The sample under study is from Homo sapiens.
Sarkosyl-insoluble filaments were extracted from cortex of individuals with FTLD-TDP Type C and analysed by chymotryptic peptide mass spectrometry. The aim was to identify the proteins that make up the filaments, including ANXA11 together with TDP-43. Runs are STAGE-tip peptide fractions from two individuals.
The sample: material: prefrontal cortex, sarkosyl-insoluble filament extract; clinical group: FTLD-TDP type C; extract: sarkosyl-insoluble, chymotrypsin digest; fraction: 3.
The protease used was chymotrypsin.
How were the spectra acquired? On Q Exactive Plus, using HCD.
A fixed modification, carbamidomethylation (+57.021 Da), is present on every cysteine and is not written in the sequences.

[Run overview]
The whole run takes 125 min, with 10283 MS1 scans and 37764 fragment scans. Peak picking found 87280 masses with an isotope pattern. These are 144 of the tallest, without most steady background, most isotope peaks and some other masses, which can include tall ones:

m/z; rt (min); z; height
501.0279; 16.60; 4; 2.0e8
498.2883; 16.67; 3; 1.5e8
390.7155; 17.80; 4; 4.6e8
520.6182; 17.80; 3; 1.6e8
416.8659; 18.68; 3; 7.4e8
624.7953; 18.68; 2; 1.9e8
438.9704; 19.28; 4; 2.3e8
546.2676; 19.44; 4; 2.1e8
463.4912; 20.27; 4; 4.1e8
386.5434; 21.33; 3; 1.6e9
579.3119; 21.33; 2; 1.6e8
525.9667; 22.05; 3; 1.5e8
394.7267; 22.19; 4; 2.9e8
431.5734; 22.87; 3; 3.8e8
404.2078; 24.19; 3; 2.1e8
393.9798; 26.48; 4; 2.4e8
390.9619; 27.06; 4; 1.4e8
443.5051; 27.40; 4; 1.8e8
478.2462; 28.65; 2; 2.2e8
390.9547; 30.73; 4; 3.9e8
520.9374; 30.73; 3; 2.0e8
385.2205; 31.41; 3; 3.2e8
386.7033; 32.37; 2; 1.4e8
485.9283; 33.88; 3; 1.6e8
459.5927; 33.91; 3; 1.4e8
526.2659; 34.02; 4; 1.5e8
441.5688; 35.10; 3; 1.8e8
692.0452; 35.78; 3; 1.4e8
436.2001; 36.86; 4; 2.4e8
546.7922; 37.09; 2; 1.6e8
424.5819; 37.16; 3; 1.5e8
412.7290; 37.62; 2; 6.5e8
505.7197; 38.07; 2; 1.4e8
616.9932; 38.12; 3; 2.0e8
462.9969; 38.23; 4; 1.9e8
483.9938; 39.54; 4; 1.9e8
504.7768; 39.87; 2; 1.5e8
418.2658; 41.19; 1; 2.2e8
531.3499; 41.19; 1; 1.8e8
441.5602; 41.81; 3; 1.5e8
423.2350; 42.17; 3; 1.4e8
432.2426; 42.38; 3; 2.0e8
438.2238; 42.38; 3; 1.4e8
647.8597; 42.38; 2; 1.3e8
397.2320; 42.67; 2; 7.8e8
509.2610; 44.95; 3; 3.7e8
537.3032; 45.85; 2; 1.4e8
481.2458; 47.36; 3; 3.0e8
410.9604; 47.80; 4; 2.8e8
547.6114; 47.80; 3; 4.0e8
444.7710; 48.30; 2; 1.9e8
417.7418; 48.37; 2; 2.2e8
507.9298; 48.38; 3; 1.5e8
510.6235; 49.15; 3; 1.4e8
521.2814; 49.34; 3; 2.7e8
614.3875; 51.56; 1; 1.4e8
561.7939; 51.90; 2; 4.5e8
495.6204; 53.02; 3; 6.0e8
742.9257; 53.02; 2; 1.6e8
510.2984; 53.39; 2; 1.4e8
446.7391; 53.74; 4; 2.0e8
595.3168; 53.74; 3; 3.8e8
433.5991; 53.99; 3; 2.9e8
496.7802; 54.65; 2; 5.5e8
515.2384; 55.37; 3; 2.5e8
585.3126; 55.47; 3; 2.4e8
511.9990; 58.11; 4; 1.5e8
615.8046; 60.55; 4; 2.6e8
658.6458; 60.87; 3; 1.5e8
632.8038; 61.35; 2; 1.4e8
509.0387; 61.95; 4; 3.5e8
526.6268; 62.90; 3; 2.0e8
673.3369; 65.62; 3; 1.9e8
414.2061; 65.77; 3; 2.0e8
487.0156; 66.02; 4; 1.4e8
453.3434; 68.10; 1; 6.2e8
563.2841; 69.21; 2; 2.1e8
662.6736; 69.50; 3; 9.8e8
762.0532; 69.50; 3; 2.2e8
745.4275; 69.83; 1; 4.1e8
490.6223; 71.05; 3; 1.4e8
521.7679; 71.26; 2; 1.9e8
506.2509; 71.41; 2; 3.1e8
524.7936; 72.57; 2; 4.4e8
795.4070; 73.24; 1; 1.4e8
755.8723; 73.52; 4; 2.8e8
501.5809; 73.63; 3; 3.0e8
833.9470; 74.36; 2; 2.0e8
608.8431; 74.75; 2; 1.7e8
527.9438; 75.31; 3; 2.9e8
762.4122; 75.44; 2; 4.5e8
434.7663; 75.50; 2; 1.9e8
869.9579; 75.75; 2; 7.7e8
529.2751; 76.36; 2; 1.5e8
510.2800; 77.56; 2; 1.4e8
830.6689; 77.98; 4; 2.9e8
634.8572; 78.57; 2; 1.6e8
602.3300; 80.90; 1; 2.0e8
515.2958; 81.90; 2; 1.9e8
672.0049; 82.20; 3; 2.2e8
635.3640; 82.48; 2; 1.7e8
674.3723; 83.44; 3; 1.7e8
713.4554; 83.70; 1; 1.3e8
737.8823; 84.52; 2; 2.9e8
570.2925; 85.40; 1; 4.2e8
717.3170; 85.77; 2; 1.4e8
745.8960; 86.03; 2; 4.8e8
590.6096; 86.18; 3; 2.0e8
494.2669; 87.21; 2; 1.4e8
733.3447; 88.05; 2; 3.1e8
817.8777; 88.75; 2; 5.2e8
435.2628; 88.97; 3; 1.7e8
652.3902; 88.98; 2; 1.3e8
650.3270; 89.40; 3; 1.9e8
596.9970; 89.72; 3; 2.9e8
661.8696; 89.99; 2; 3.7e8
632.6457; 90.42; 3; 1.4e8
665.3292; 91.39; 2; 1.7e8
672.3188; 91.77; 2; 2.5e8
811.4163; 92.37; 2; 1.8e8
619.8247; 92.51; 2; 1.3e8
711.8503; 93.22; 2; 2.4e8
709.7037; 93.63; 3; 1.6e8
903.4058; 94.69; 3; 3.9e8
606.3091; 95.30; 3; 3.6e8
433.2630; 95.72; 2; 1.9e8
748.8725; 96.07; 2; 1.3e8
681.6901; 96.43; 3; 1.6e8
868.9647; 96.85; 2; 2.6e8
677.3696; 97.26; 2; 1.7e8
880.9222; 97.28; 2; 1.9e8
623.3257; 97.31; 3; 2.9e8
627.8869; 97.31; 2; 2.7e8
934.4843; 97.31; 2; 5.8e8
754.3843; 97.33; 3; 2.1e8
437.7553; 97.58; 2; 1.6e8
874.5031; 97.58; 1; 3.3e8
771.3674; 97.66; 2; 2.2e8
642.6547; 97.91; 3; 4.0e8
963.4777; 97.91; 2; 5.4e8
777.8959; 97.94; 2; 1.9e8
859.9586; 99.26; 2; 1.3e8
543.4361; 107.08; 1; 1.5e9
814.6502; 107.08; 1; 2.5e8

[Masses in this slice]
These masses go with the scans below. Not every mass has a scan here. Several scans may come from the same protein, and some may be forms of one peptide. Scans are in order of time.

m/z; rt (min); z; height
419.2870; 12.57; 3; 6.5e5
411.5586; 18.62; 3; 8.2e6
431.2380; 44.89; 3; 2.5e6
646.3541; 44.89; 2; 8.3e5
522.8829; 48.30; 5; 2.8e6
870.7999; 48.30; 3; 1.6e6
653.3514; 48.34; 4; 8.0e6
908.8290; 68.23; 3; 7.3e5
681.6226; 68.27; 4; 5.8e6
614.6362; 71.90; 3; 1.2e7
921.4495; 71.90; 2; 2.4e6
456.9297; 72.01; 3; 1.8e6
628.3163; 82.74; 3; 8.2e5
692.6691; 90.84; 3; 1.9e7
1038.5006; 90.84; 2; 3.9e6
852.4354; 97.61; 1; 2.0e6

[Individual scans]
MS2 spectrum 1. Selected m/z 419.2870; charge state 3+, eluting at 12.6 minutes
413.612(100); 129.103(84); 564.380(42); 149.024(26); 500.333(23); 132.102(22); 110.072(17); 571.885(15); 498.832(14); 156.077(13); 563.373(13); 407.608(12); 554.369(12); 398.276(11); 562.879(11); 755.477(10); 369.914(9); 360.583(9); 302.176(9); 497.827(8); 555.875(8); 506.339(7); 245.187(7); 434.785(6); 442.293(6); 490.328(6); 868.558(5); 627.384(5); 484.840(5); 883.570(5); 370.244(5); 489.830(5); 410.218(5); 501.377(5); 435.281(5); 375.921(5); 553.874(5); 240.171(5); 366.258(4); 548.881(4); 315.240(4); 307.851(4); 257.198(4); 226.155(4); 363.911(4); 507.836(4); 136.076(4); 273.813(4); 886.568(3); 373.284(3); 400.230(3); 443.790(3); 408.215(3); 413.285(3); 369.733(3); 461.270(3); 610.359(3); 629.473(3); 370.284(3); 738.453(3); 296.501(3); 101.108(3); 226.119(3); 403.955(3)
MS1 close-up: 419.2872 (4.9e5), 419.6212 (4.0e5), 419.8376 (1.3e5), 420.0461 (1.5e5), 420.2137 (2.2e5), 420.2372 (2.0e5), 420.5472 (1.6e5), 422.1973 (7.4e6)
Ion assignments: y1 at 132.102, y2 at 245.187, y3 at 373.284, y4 at 501.377, y5 at 629.473, y5(2+) at 315.240, y7 at 886.568, y7(2+) at 443.790, y8(2+) at 500.333, y9(2+) at 564.380, b2 at 257.198, b2(2+) at 129.103, b3 at 370.284, b5 at 627.384, b6 at 755.477, b7 at 883.570, b7(2+) at 442.293, b8(2+) at 506.339, b9(2+) at 562.879, y7-18 at 868.558, y7-18(2+) at 434.785, y7-17(2+) at 435.281, b2-17 at 240.171, b5-17 at 610.359, b6-17 at 738.453, b6-17(2+) at 369.733, b8-17(2+) at 497.827, b9-18(2+) at 553.874, b9-17(2+) at 554.369, a1 at 101.108, parent-18(3+) at 413.285, parent-17(3+) at 413.612, int(KIQ) at 370.244
Best match: KKIQEKKKIL
Reliability: 0.99

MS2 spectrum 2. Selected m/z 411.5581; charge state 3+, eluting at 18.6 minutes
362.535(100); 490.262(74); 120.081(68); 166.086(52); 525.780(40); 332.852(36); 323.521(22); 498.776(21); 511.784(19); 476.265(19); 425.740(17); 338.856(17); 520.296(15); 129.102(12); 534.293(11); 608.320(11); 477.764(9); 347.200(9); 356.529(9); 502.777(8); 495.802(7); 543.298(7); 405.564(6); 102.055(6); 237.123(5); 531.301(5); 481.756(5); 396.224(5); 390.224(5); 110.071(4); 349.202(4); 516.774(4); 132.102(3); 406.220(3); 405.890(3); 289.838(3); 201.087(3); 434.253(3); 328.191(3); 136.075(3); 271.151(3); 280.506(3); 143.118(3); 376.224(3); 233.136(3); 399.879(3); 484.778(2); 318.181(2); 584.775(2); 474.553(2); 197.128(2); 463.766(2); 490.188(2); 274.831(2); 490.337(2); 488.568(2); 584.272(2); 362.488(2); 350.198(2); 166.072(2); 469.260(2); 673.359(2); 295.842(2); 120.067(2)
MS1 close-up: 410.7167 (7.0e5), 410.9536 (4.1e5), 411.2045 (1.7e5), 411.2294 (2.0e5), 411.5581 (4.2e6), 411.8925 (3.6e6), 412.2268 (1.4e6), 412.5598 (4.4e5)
Ion assignments: y1 at 166.086, y2 at 237.123, y8(2+) at 481.756, b3 at 271.151, b6(2+) at 349.202, b8(2+) at 434.253, b9(2+) at 498.776, b10(2+) at 534.293, b7-17(2+) at 390.224, b8-17(2+) at 425.740, b9-17(2+) at 490.262, b10-17(2+) at 525.780, int(AE) at 201.087, imm. E at 102.055, imm. F at 120.081
Best match: GGRNRRVAEAF
Reliability: 0.99

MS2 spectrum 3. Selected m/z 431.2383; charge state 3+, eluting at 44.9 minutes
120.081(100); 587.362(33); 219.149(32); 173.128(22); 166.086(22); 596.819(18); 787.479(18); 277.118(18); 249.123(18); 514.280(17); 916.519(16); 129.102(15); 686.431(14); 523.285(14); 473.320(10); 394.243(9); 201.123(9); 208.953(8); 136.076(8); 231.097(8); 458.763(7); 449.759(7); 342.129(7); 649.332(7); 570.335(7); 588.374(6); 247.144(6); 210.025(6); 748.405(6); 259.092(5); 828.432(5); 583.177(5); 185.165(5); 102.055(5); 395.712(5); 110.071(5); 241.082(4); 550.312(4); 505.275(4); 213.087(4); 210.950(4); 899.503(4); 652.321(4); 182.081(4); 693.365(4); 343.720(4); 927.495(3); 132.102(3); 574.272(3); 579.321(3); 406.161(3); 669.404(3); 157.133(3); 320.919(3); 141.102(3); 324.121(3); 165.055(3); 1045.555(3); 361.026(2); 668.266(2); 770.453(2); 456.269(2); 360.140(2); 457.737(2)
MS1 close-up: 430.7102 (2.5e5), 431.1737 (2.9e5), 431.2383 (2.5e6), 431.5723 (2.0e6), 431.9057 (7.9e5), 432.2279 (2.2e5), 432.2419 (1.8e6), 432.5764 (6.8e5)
Ion assignments: y1 at 132.102, y4 at 473.320, y5 at 587.362, y6 at 686.431, y6(2+) at 343.720, y7 at 787.479, y7(2+) at 394.243, y8 at 916.519, y8(2+) at 458.763, y9 at 1045.555, y9(2+) at 523.285, y10(2+) at 596.819, b2 at 247.144, y5-17 at 570.335, y6-17 at 669.404, y7-17 at 770.453, y8-18(2+) at 449.759, y9-18(2+) at 514.280, a2 at 219.149, int(TV-28) at 173.128, int(TV) at 201.123, int(ET-18) at 213.087, int(ET) at 231.097, int(EE-18) at 241.082, int(FE-28) at 249.123, int(EE) at 259.092, int(FE) at 277.118, int(EET-18) at 342.129, int(EET) at 360.140, int(FEE) at 406.161, int(NGRK) at 456.269, imm. E at 102.055, imm. F at 120.081
Best match: VFEETVNGRKL
Reliability: 0.99

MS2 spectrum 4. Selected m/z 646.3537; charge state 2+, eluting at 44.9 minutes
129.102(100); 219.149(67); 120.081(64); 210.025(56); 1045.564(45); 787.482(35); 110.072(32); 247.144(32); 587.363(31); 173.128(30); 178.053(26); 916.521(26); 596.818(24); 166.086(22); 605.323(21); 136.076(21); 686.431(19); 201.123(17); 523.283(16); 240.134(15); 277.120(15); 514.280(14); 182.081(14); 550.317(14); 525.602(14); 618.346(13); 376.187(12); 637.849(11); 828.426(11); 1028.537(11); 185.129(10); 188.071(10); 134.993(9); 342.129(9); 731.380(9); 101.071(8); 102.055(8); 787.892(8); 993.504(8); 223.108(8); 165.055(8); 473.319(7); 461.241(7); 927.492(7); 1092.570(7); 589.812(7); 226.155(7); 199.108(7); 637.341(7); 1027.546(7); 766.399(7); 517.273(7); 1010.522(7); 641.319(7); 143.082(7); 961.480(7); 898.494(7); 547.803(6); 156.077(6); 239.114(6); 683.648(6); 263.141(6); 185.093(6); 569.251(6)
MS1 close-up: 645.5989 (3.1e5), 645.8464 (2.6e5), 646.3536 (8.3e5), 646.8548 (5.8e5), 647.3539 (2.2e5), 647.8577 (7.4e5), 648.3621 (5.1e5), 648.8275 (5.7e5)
The same neutral mass as scan 3, in a different charge state and at about the same time. Shared peaks include scan 3's y4, y5, y6, y7, y8, y9, y9(2+) and y10(2+).
Ion assignments: y4 at 473.319, y5 at 587.363, y6 at 686.431, y7 at 787.482, y8 at 916.521, y9 at 1045.564, y9(2+) at 523.283, y10(2+) at 596.818, b2 at 247.144, b3 at 376.187, y9-18 at 1027.546, y9-17 at 1028.537, y9-18(2+) at 514.280, a2 at 219.149, int(TV-28) at 173.128, int(TV) at 201.123, int(FE) at 277.120, imm. E at 102.055, imm. F at 120.081
Best match: VFEETVNGRKL
Reliability: 0.99

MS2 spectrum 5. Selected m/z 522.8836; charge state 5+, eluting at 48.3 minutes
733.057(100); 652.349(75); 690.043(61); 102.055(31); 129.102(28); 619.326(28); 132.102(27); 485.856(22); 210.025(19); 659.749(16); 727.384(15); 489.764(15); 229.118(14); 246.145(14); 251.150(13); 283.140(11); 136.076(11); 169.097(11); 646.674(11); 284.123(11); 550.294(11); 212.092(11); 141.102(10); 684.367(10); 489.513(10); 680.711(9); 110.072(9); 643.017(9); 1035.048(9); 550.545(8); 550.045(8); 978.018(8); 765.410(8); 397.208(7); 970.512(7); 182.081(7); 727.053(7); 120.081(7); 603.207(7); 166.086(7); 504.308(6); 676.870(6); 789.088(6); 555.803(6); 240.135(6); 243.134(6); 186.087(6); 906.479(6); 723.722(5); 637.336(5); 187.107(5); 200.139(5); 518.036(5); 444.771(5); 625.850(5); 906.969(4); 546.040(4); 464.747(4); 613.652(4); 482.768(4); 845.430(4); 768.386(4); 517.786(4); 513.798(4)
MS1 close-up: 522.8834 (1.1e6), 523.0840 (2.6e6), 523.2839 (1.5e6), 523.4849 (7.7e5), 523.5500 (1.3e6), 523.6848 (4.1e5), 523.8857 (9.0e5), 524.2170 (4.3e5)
Ion assignments: y1 at 132.102, y2 at 246.145, b7 at 845.430, b16(3+) at 619.326, b17(2+) at 978.018, b17(3+) at 652.349, b18(3+) at 690.043, b19(3+) at 733.057, b20(3+) at 765.410, b21(3+) at 789.088, y2-17 at 229.118, y4-17 at 397.208, b2-18 at 240.135, int(PA-28) at 141.102, int(PA) at 169.097, int(AN) at 186.087, int(LE) at 243.134, int(PAN) at 283.140, imm. E at 102.055
Best match: KEKSEKDLEQRRAAGEVLEPANL
Reliability: 0.90

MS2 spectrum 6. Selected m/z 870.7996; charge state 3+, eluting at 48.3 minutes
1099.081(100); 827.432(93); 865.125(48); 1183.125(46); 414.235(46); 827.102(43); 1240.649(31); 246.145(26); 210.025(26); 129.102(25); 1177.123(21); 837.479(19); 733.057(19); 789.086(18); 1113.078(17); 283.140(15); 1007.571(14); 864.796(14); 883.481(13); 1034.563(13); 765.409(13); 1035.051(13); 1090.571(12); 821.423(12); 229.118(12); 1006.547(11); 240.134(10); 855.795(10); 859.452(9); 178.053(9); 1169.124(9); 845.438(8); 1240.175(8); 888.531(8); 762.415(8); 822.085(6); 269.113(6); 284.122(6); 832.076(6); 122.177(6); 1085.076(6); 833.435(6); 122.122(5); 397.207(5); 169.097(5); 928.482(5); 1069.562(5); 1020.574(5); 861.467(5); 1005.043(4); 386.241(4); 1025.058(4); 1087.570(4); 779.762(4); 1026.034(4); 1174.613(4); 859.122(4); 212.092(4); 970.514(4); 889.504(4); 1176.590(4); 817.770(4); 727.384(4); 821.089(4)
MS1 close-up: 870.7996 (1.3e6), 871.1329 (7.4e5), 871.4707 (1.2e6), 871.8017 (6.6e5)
Ion assignments: y2 at 246.145, y4 at 414.235, y14(2+) at 762.415, y16(2+) at 883.481, y18(2+) at 1005.043, y19(2+) at 1069.562, y20(2+) at 1113.078, y21(2+) at 1177.123, b3 at 386.241, b7 at 845.438, b9 at 1087.570, b16(2+) at 928.482, b18(2+) at 1034.563, b19(2+) at 1099.081, b21(2+) at 1183.125, y2-17 at 229.118, y4-17 at 397.207, b2-18 at 240.134, b7-18 at 827.432, b19-17(2+) at 1090.571, b21-17(2+) at 1174.613, parent-18(3+) at 864.796, parent-17(3+) at 865.125, int(PA) at 169.097, int(PAN) at 283.140
Best match: KEKSEKDLEQRRAAGEVLEPANL
Reliability: 0.90

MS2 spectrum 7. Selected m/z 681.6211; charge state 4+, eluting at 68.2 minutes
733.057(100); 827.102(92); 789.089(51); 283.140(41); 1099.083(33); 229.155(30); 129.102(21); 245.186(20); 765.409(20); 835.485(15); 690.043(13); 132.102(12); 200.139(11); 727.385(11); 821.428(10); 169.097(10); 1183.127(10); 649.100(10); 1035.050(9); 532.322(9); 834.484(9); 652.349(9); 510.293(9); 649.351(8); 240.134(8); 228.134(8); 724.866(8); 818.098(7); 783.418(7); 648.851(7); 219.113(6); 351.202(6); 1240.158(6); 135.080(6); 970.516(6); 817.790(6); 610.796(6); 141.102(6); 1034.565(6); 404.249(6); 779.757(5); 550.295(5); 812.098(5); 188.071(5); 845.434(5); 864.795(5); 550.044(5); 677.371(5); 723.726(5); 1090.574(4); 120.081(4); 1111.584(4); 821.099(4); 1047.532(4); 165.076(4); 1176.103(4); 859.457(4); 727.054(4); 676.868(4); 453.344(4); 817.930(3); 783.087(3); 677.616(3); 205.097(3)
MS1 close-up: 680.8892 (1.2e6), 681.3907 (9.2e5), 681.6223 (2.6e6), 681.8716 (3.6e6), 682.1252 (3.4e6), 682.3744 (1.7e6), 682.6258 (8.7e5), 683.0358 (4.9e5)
Relative to scan 5, this peptide measures about 113.07 Da heavier. Shared peaks include that scan's b7, b17(3+), b18(3+), b19(3+), b20(3+), b21(3+) and y1. Shifted by that mass, divided by the ion's charge: that scan's b17(2+) to 1034.565 (b18(2+) here).
Ion assignments: y1 at 132.102, y2 at 245.186, b7 at 845.434, b17(3+) at 652.349, b18(2+) at 1034.565, b18(3+) at 690.043, b19(2+) at 1099.083, b19(3+) at 733.057, b20(3+) at 765.409, b21(2+) at 1183.127, b21(3+) at 789.089, b22(2+) at 1240.158, b22(3+) at 827.102, b23(3+) at 864.795, y5-17 at 510.293, b2-18 at 240.134, b4-18(2+) at 228.134, b19-17(2+) at 1090.574, parent-17(4+) at 677.371, int(PA-28) at 141.102, int(PA) at 169.097, int(PAN) at 283.140, parent-17(4+) iso1 at 677.616
Best match: KEKSEKDLEQRRAAGEVLEPANLL
Reliability: 0.90

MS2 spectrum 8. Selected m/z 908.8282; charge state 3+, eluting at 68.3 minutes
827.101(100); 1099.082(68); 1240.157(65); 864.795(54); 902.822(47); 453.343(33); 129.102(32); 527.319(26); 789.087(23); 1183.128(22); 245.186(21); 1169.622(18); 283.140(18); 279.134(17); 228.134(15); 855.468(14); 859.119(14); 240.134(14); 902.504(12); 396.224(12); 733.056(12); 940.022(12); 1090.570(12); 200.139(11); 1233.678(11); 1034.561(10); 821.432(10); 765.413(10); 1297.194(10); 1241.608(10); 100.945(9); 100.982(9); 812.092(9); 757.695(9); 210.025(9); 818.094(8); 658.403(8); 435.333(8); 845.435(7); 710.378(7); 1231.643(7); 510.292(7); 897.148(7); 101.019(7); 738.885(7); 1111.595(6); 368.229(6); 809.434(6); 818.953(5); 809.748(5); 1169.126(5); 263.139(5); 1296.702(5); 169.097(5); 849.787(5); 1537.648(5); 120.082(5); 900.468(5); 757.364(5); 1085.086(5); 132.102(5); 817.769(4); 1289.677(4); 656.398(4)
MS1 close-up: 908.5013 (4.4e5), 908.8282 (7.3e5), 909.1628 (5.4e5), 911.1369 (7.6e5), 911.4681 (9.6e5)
Ion assignments: y1 at 132.102, y2 at 245.186, y5 at 527.319, y15(2+) at 818.953, y17(2+) at 940.022, y21(2+) at 1169.622, y22(2+) at 1233.678, b7 at 845.435, b18(2+) at 1034.561, b19(2+) at 1099.082, b21(2+) at 1183.128, b22(2+) at 1240.157, b23(2+) at 1296.702, y5-17 at 510.292, y23-17(2+) at 1289.677, b2-18 at 240.134, b3-18 at 368.229, b4-18(2+) at 228.134, b19-17(2+) at 1090.570, b22-17(2+) at 1231.643, parent-17(3+) at 902.822, int(PA) at 169.097, int(PAN) at 283.140, int(PANL) at 396.224, b23(2+) iso1 at 1297.194
Best match: KEKSEKDLEQRRAAGEVLEPANLL selected as M+1
Reliability: 0.90

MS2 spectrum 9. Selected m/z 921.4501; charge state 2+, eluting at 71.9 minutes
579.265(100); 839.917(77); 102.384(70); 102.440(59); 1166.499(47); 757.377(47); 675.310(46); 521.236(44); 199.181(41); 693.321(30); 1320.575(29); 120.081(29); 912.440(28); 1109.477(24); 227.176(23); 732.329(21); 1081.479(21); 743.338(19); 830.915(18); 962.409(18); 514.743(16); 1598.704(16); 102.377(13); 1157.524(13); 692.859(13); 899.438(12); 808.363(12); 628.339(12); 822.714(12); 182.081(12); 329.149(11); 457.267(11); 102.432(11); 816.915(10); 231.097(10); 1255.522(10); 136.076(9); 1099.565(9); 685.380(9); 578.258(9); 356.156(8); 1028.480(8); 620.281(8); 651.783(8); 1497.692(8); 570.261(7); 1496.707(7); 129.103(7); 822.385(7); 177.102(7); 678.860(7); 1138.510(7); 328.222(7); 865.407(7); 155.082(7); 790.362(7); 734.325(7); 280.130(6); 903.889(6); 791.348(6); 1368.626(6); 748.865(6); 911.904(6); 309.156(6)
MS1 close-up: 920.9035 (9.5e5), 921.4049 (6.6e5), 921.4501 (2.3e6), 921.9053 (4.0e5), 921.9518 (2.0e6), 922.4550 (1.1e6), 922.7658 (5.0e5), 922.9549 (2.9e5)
Ion assignments: y1 at 182.081, y2 at 329.149, y5 at 743.338, y7 at 1028.480, y7(2+) at 514.743, y8 at 1157.524, y8(2+) at 579.265, y10(2+) at 693.321, y12(2+) at 808.363, b2 at 227.176, b3 at 328.222, b4 at 457.267, b6 at 685.380, b9 at 1099.565, b10(2+) at 628.339, b11(2+) at 692.859, b12(2+) at 757.377, b13(2+) at 830.915, y8-18(2+) at 570.261, y9-17 at 1255.522, y12-17 at 1598.704, b12-17 at 1496.707, b12-17(2+) at 748.865, a2 at 199.181, parent-18(2+) at 912.440, int(TE) at 231.097, imm. F at 120.081, imm. Y at 136.076
Best match: IITELDEREREEFY
Reliability: 0.99
Another precursor seems to contribute: GFGDSRGGGGNFGPGPGSNF, 2+, precursor 920.90. Ions: y2 at 280.130, y5 at 521.236, y6 at 578.258, b6 at 620.281, y7 at 675.310, y8 at 732.329, b8 at 734.325, b9 at 791.348, b11 at 962.409, b12 at 1109.477, b13 at 1166.499, b15 at 1320.575

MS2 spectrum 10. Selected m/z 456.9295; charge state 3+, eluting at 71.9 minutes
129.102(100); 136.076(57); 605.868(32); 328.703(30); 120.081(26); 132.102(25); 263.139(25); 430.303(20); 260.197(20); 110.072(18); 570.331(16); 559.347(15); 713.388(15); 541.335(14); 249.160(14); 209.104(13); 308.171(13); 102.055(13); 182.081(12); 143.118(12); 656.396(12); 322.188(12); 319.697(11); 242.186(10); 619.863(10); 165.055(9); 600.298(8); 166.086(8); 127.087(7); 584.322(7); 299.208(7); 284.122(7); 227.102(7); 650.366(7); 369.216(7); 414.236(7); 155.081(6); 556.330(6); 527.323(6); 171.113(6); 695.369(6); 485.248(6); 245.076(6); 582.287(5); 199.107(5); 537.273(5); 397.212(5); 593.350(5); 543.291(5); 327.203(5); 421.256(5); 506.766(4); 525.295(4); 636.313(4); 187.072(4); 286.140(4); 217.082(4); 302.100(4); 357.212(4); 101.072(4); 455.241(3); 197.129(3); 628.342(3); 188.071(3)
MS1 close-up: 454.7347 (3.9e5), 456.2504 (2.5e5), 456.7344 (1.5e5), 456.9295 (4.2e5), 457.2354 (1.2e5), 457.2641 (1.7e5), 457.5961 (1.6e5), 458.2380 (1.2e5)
Ion assignments: y1 at 132.102, y2 at 260.197, y4 at 430.303, y5 at 559.347, y6 at 656.396, y6(2+) at 328.703, y7(2+) at 357.212, y12(2+) at 628.342, b2 at 242.186, b3 at 299.208, b5 at 527.323, b7 at 713.388, y5-18 at 541.335, y6-18(2+) at 319.697, b7-18 at 695.369, b8-17(2+) at 397.212, int(EGP) at 284.122, int(GID) at 286.140, int(DEG) at 302.100, int(KGID) at 414.236, imm. E at 102.055
Best match: IKGIDEGPEGLKL
Reliability: 0.99

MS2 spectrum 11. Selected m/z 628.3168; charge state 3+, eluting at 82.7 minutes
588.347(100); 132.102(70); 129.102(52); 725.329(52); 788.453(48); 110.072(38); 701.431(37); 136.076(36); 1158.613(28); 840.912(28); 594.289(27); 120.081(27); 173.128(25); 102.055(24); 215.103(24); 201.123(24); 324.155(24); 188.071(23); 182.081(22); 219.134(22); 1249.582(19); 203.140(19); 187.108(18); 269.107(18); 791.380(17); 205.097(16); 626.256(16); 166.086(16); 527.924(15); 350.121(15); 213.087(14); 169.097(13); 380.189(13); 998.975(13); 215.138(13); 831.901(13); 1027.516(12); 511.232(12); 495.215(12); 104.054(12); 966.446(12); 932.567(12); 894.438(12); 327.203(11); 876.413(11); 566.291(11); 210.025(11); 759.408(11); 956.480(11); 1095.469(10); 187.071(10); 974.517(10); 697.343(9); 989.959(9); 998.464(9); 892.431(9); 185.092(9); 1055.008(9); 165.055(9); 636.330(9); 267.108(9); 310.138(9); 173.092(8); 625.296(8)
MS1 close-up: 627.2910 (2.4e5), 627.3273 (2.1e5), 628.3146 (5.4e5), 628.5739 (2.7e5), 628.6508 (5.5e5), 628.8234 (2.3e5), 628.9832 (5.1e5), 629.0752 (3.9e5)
Ion assignments: y1 at 132.102, y2 at 203.140, y6 at 588.347, y7 at 701.431, y8 at 788.453, y10 at 974.517, y12 at 1158.613, y17(2+) at 892.431, b2 at 215.103, b5 at 594.289, b6 at 725.329, b9 at 966.446, b10 at 1095.469, b16(2+) at 840.912, b17(2+) at 876.413, y13-18(2+) at 636.330, b16-18(2+) at 831.901, a2 at 187.108, a5 at 566.291, int(AT) at 173.092, int(SL-28) at 173.128, int(PS) at 185.092, int(GE) at 187.071, int(SL) at 201.123, int(EH) at 267.108, int(HM) at 269.107, int(LEHM) at 511.232, imm. E at 102.055, imm. M at 104.054, imm. H at 110.072
Best match: VDLEHMPSGESLGRATAL
Reliability: 0.99

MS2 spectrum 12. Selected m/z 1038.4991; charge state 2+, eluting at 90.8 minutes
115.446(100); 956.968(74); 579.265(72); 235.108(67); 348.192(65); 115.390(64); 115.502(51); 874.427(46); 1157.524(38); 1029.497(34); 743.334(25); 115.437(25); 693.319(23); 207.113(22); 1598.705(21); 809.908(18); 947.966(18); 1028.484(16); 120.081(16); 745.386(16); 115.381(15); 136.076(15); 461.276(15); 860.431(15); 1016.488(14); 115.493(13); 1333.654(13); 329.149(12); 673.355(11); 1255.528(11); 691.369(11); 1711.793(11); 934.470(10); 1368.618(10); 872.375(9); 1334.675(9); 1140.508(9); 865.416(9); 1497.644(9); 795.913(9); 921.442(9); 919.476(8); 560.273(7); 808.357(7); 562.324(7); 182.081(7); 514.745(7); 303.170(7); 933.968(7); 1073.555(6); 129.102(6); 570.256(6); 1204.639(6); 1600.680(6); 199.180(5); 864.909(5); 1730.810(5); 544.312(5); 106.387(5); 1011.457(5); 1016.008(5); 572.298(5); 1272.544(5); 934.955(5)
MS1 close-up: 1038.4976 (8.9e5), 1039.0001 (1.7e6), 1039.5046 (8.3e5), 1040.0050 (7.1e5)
Relative to scan 9, this peptide measures about 234.10 Da heavier. Shared peaks include scan 9's y1, y2, y5, y7, y8, y8(2+), y10(2+) and y12(2+). Moved by the same mass: scan 9's b2 to 461.276 (b4 here), b3 to 562.324 (b5 here), b4 to 691.369 (b6 here), b6 to 919.476 (b8 here), b9 to 1333.654 (b11 here).
Ion assignments: y1 at 182.081, y2 at 329.149, y5 at 743.334, y6 at 872.375, y7 at 1028.484, y8 at 1157.524, y8(2+) at 579.265, y9 at 1272.544, y10(2+) at 693.319, y12(2+) at 808.357, y13(2+) at 864.909, y14(2+) at 921.442, b2 at 235.108, b3 at 348.192, b4 at 461.276, b5 at 562.324, b6 at 691.369, b8 at 919.476, b11 at 1333.654, b12(2+) at 745.386, b13(2+) at 809.908, b14(2+) at 874.427, b15(2+) at 947.966, y7-17 at 1011.457, y8-17 at 1140.508, y8-18(2+) at 570.256, y9-17 at 1255.528, y10-17 at 1368.618, y11-17 at 1497.644, y12-17 at 1598.705, y13-17 at 1711.793, b5-18 at 544.312, b6-18 at 673.355, b14-17 at 1730.810, b14-18(2+) at 865.416, a2 at 207.113, parent-18(2+) at 1029.497, imm. F at 120.081, imm. Y at 136.076
Best match: AYIITELDEREREEFY
Reliability: 0.98

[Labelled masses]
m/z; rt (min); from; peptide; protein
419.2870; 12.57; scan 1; KKIQEKKKIL; ATP6V1D
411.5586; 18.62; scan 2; GGRNRRVAEAF; GPD1L
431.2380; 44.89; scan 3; VFEETVNGRKL; GPD1L
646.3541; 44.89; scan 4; VFEETVNGRKL; GPD1L
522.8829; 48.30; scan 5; KEKSEKDLEQRRAAGEVLEPANL; ATP6V1D
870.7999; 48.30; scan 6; KEKSEKDLEQRRAAGEVLEPANL; ATP6V1D
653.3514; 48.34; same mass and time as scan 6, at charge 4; KEKSEKDLEQRRAAGEVLEPANL; ATP6V1D
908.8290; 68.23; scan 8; KEKSEKDLEQRRAAGEVLEPANLL selected as M+1; ATP6V1D
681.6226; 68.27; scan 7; KEKSEKDLEQRRAAGEVLEPANLL; ATP6V1D
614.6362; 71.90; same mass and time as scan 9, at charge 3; IITELDEREREEFY; ATP6V1D
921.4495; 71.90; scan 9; IITELDEREREEFY; ATP6V1D
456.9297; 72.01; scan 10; IKGIDEGPEGLKL; GPD1L
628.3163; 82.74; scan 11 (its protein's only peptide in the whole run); VDLEHMPSGESLGRATAL; ULK3 (rests on one peptide)
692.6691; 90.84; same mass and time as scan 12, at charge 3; AYIITELDEREREEFY; ATP6V1D
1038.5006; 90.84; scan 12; AYIITELDEREREEFY; ATP6V1D
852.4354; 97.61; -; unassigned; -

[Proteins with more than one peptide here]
- Scans 1, 5, 6, 7, 8, 9 and 12: 5 peptides of V-type proton ATPase subunit D (ATP6V1D, Q9Y5K8). These scans cover residues 185-200 and 203-236 of its 247 residues.
- Scans 2, 3, 4 and 10: 3 peptides of Glycerol-3-phosphate dehydrogenase 1-like protein (GPD1L, Q8N335). These scans cover residues 42-52, 121-133 and 269-279 of its 351 residues.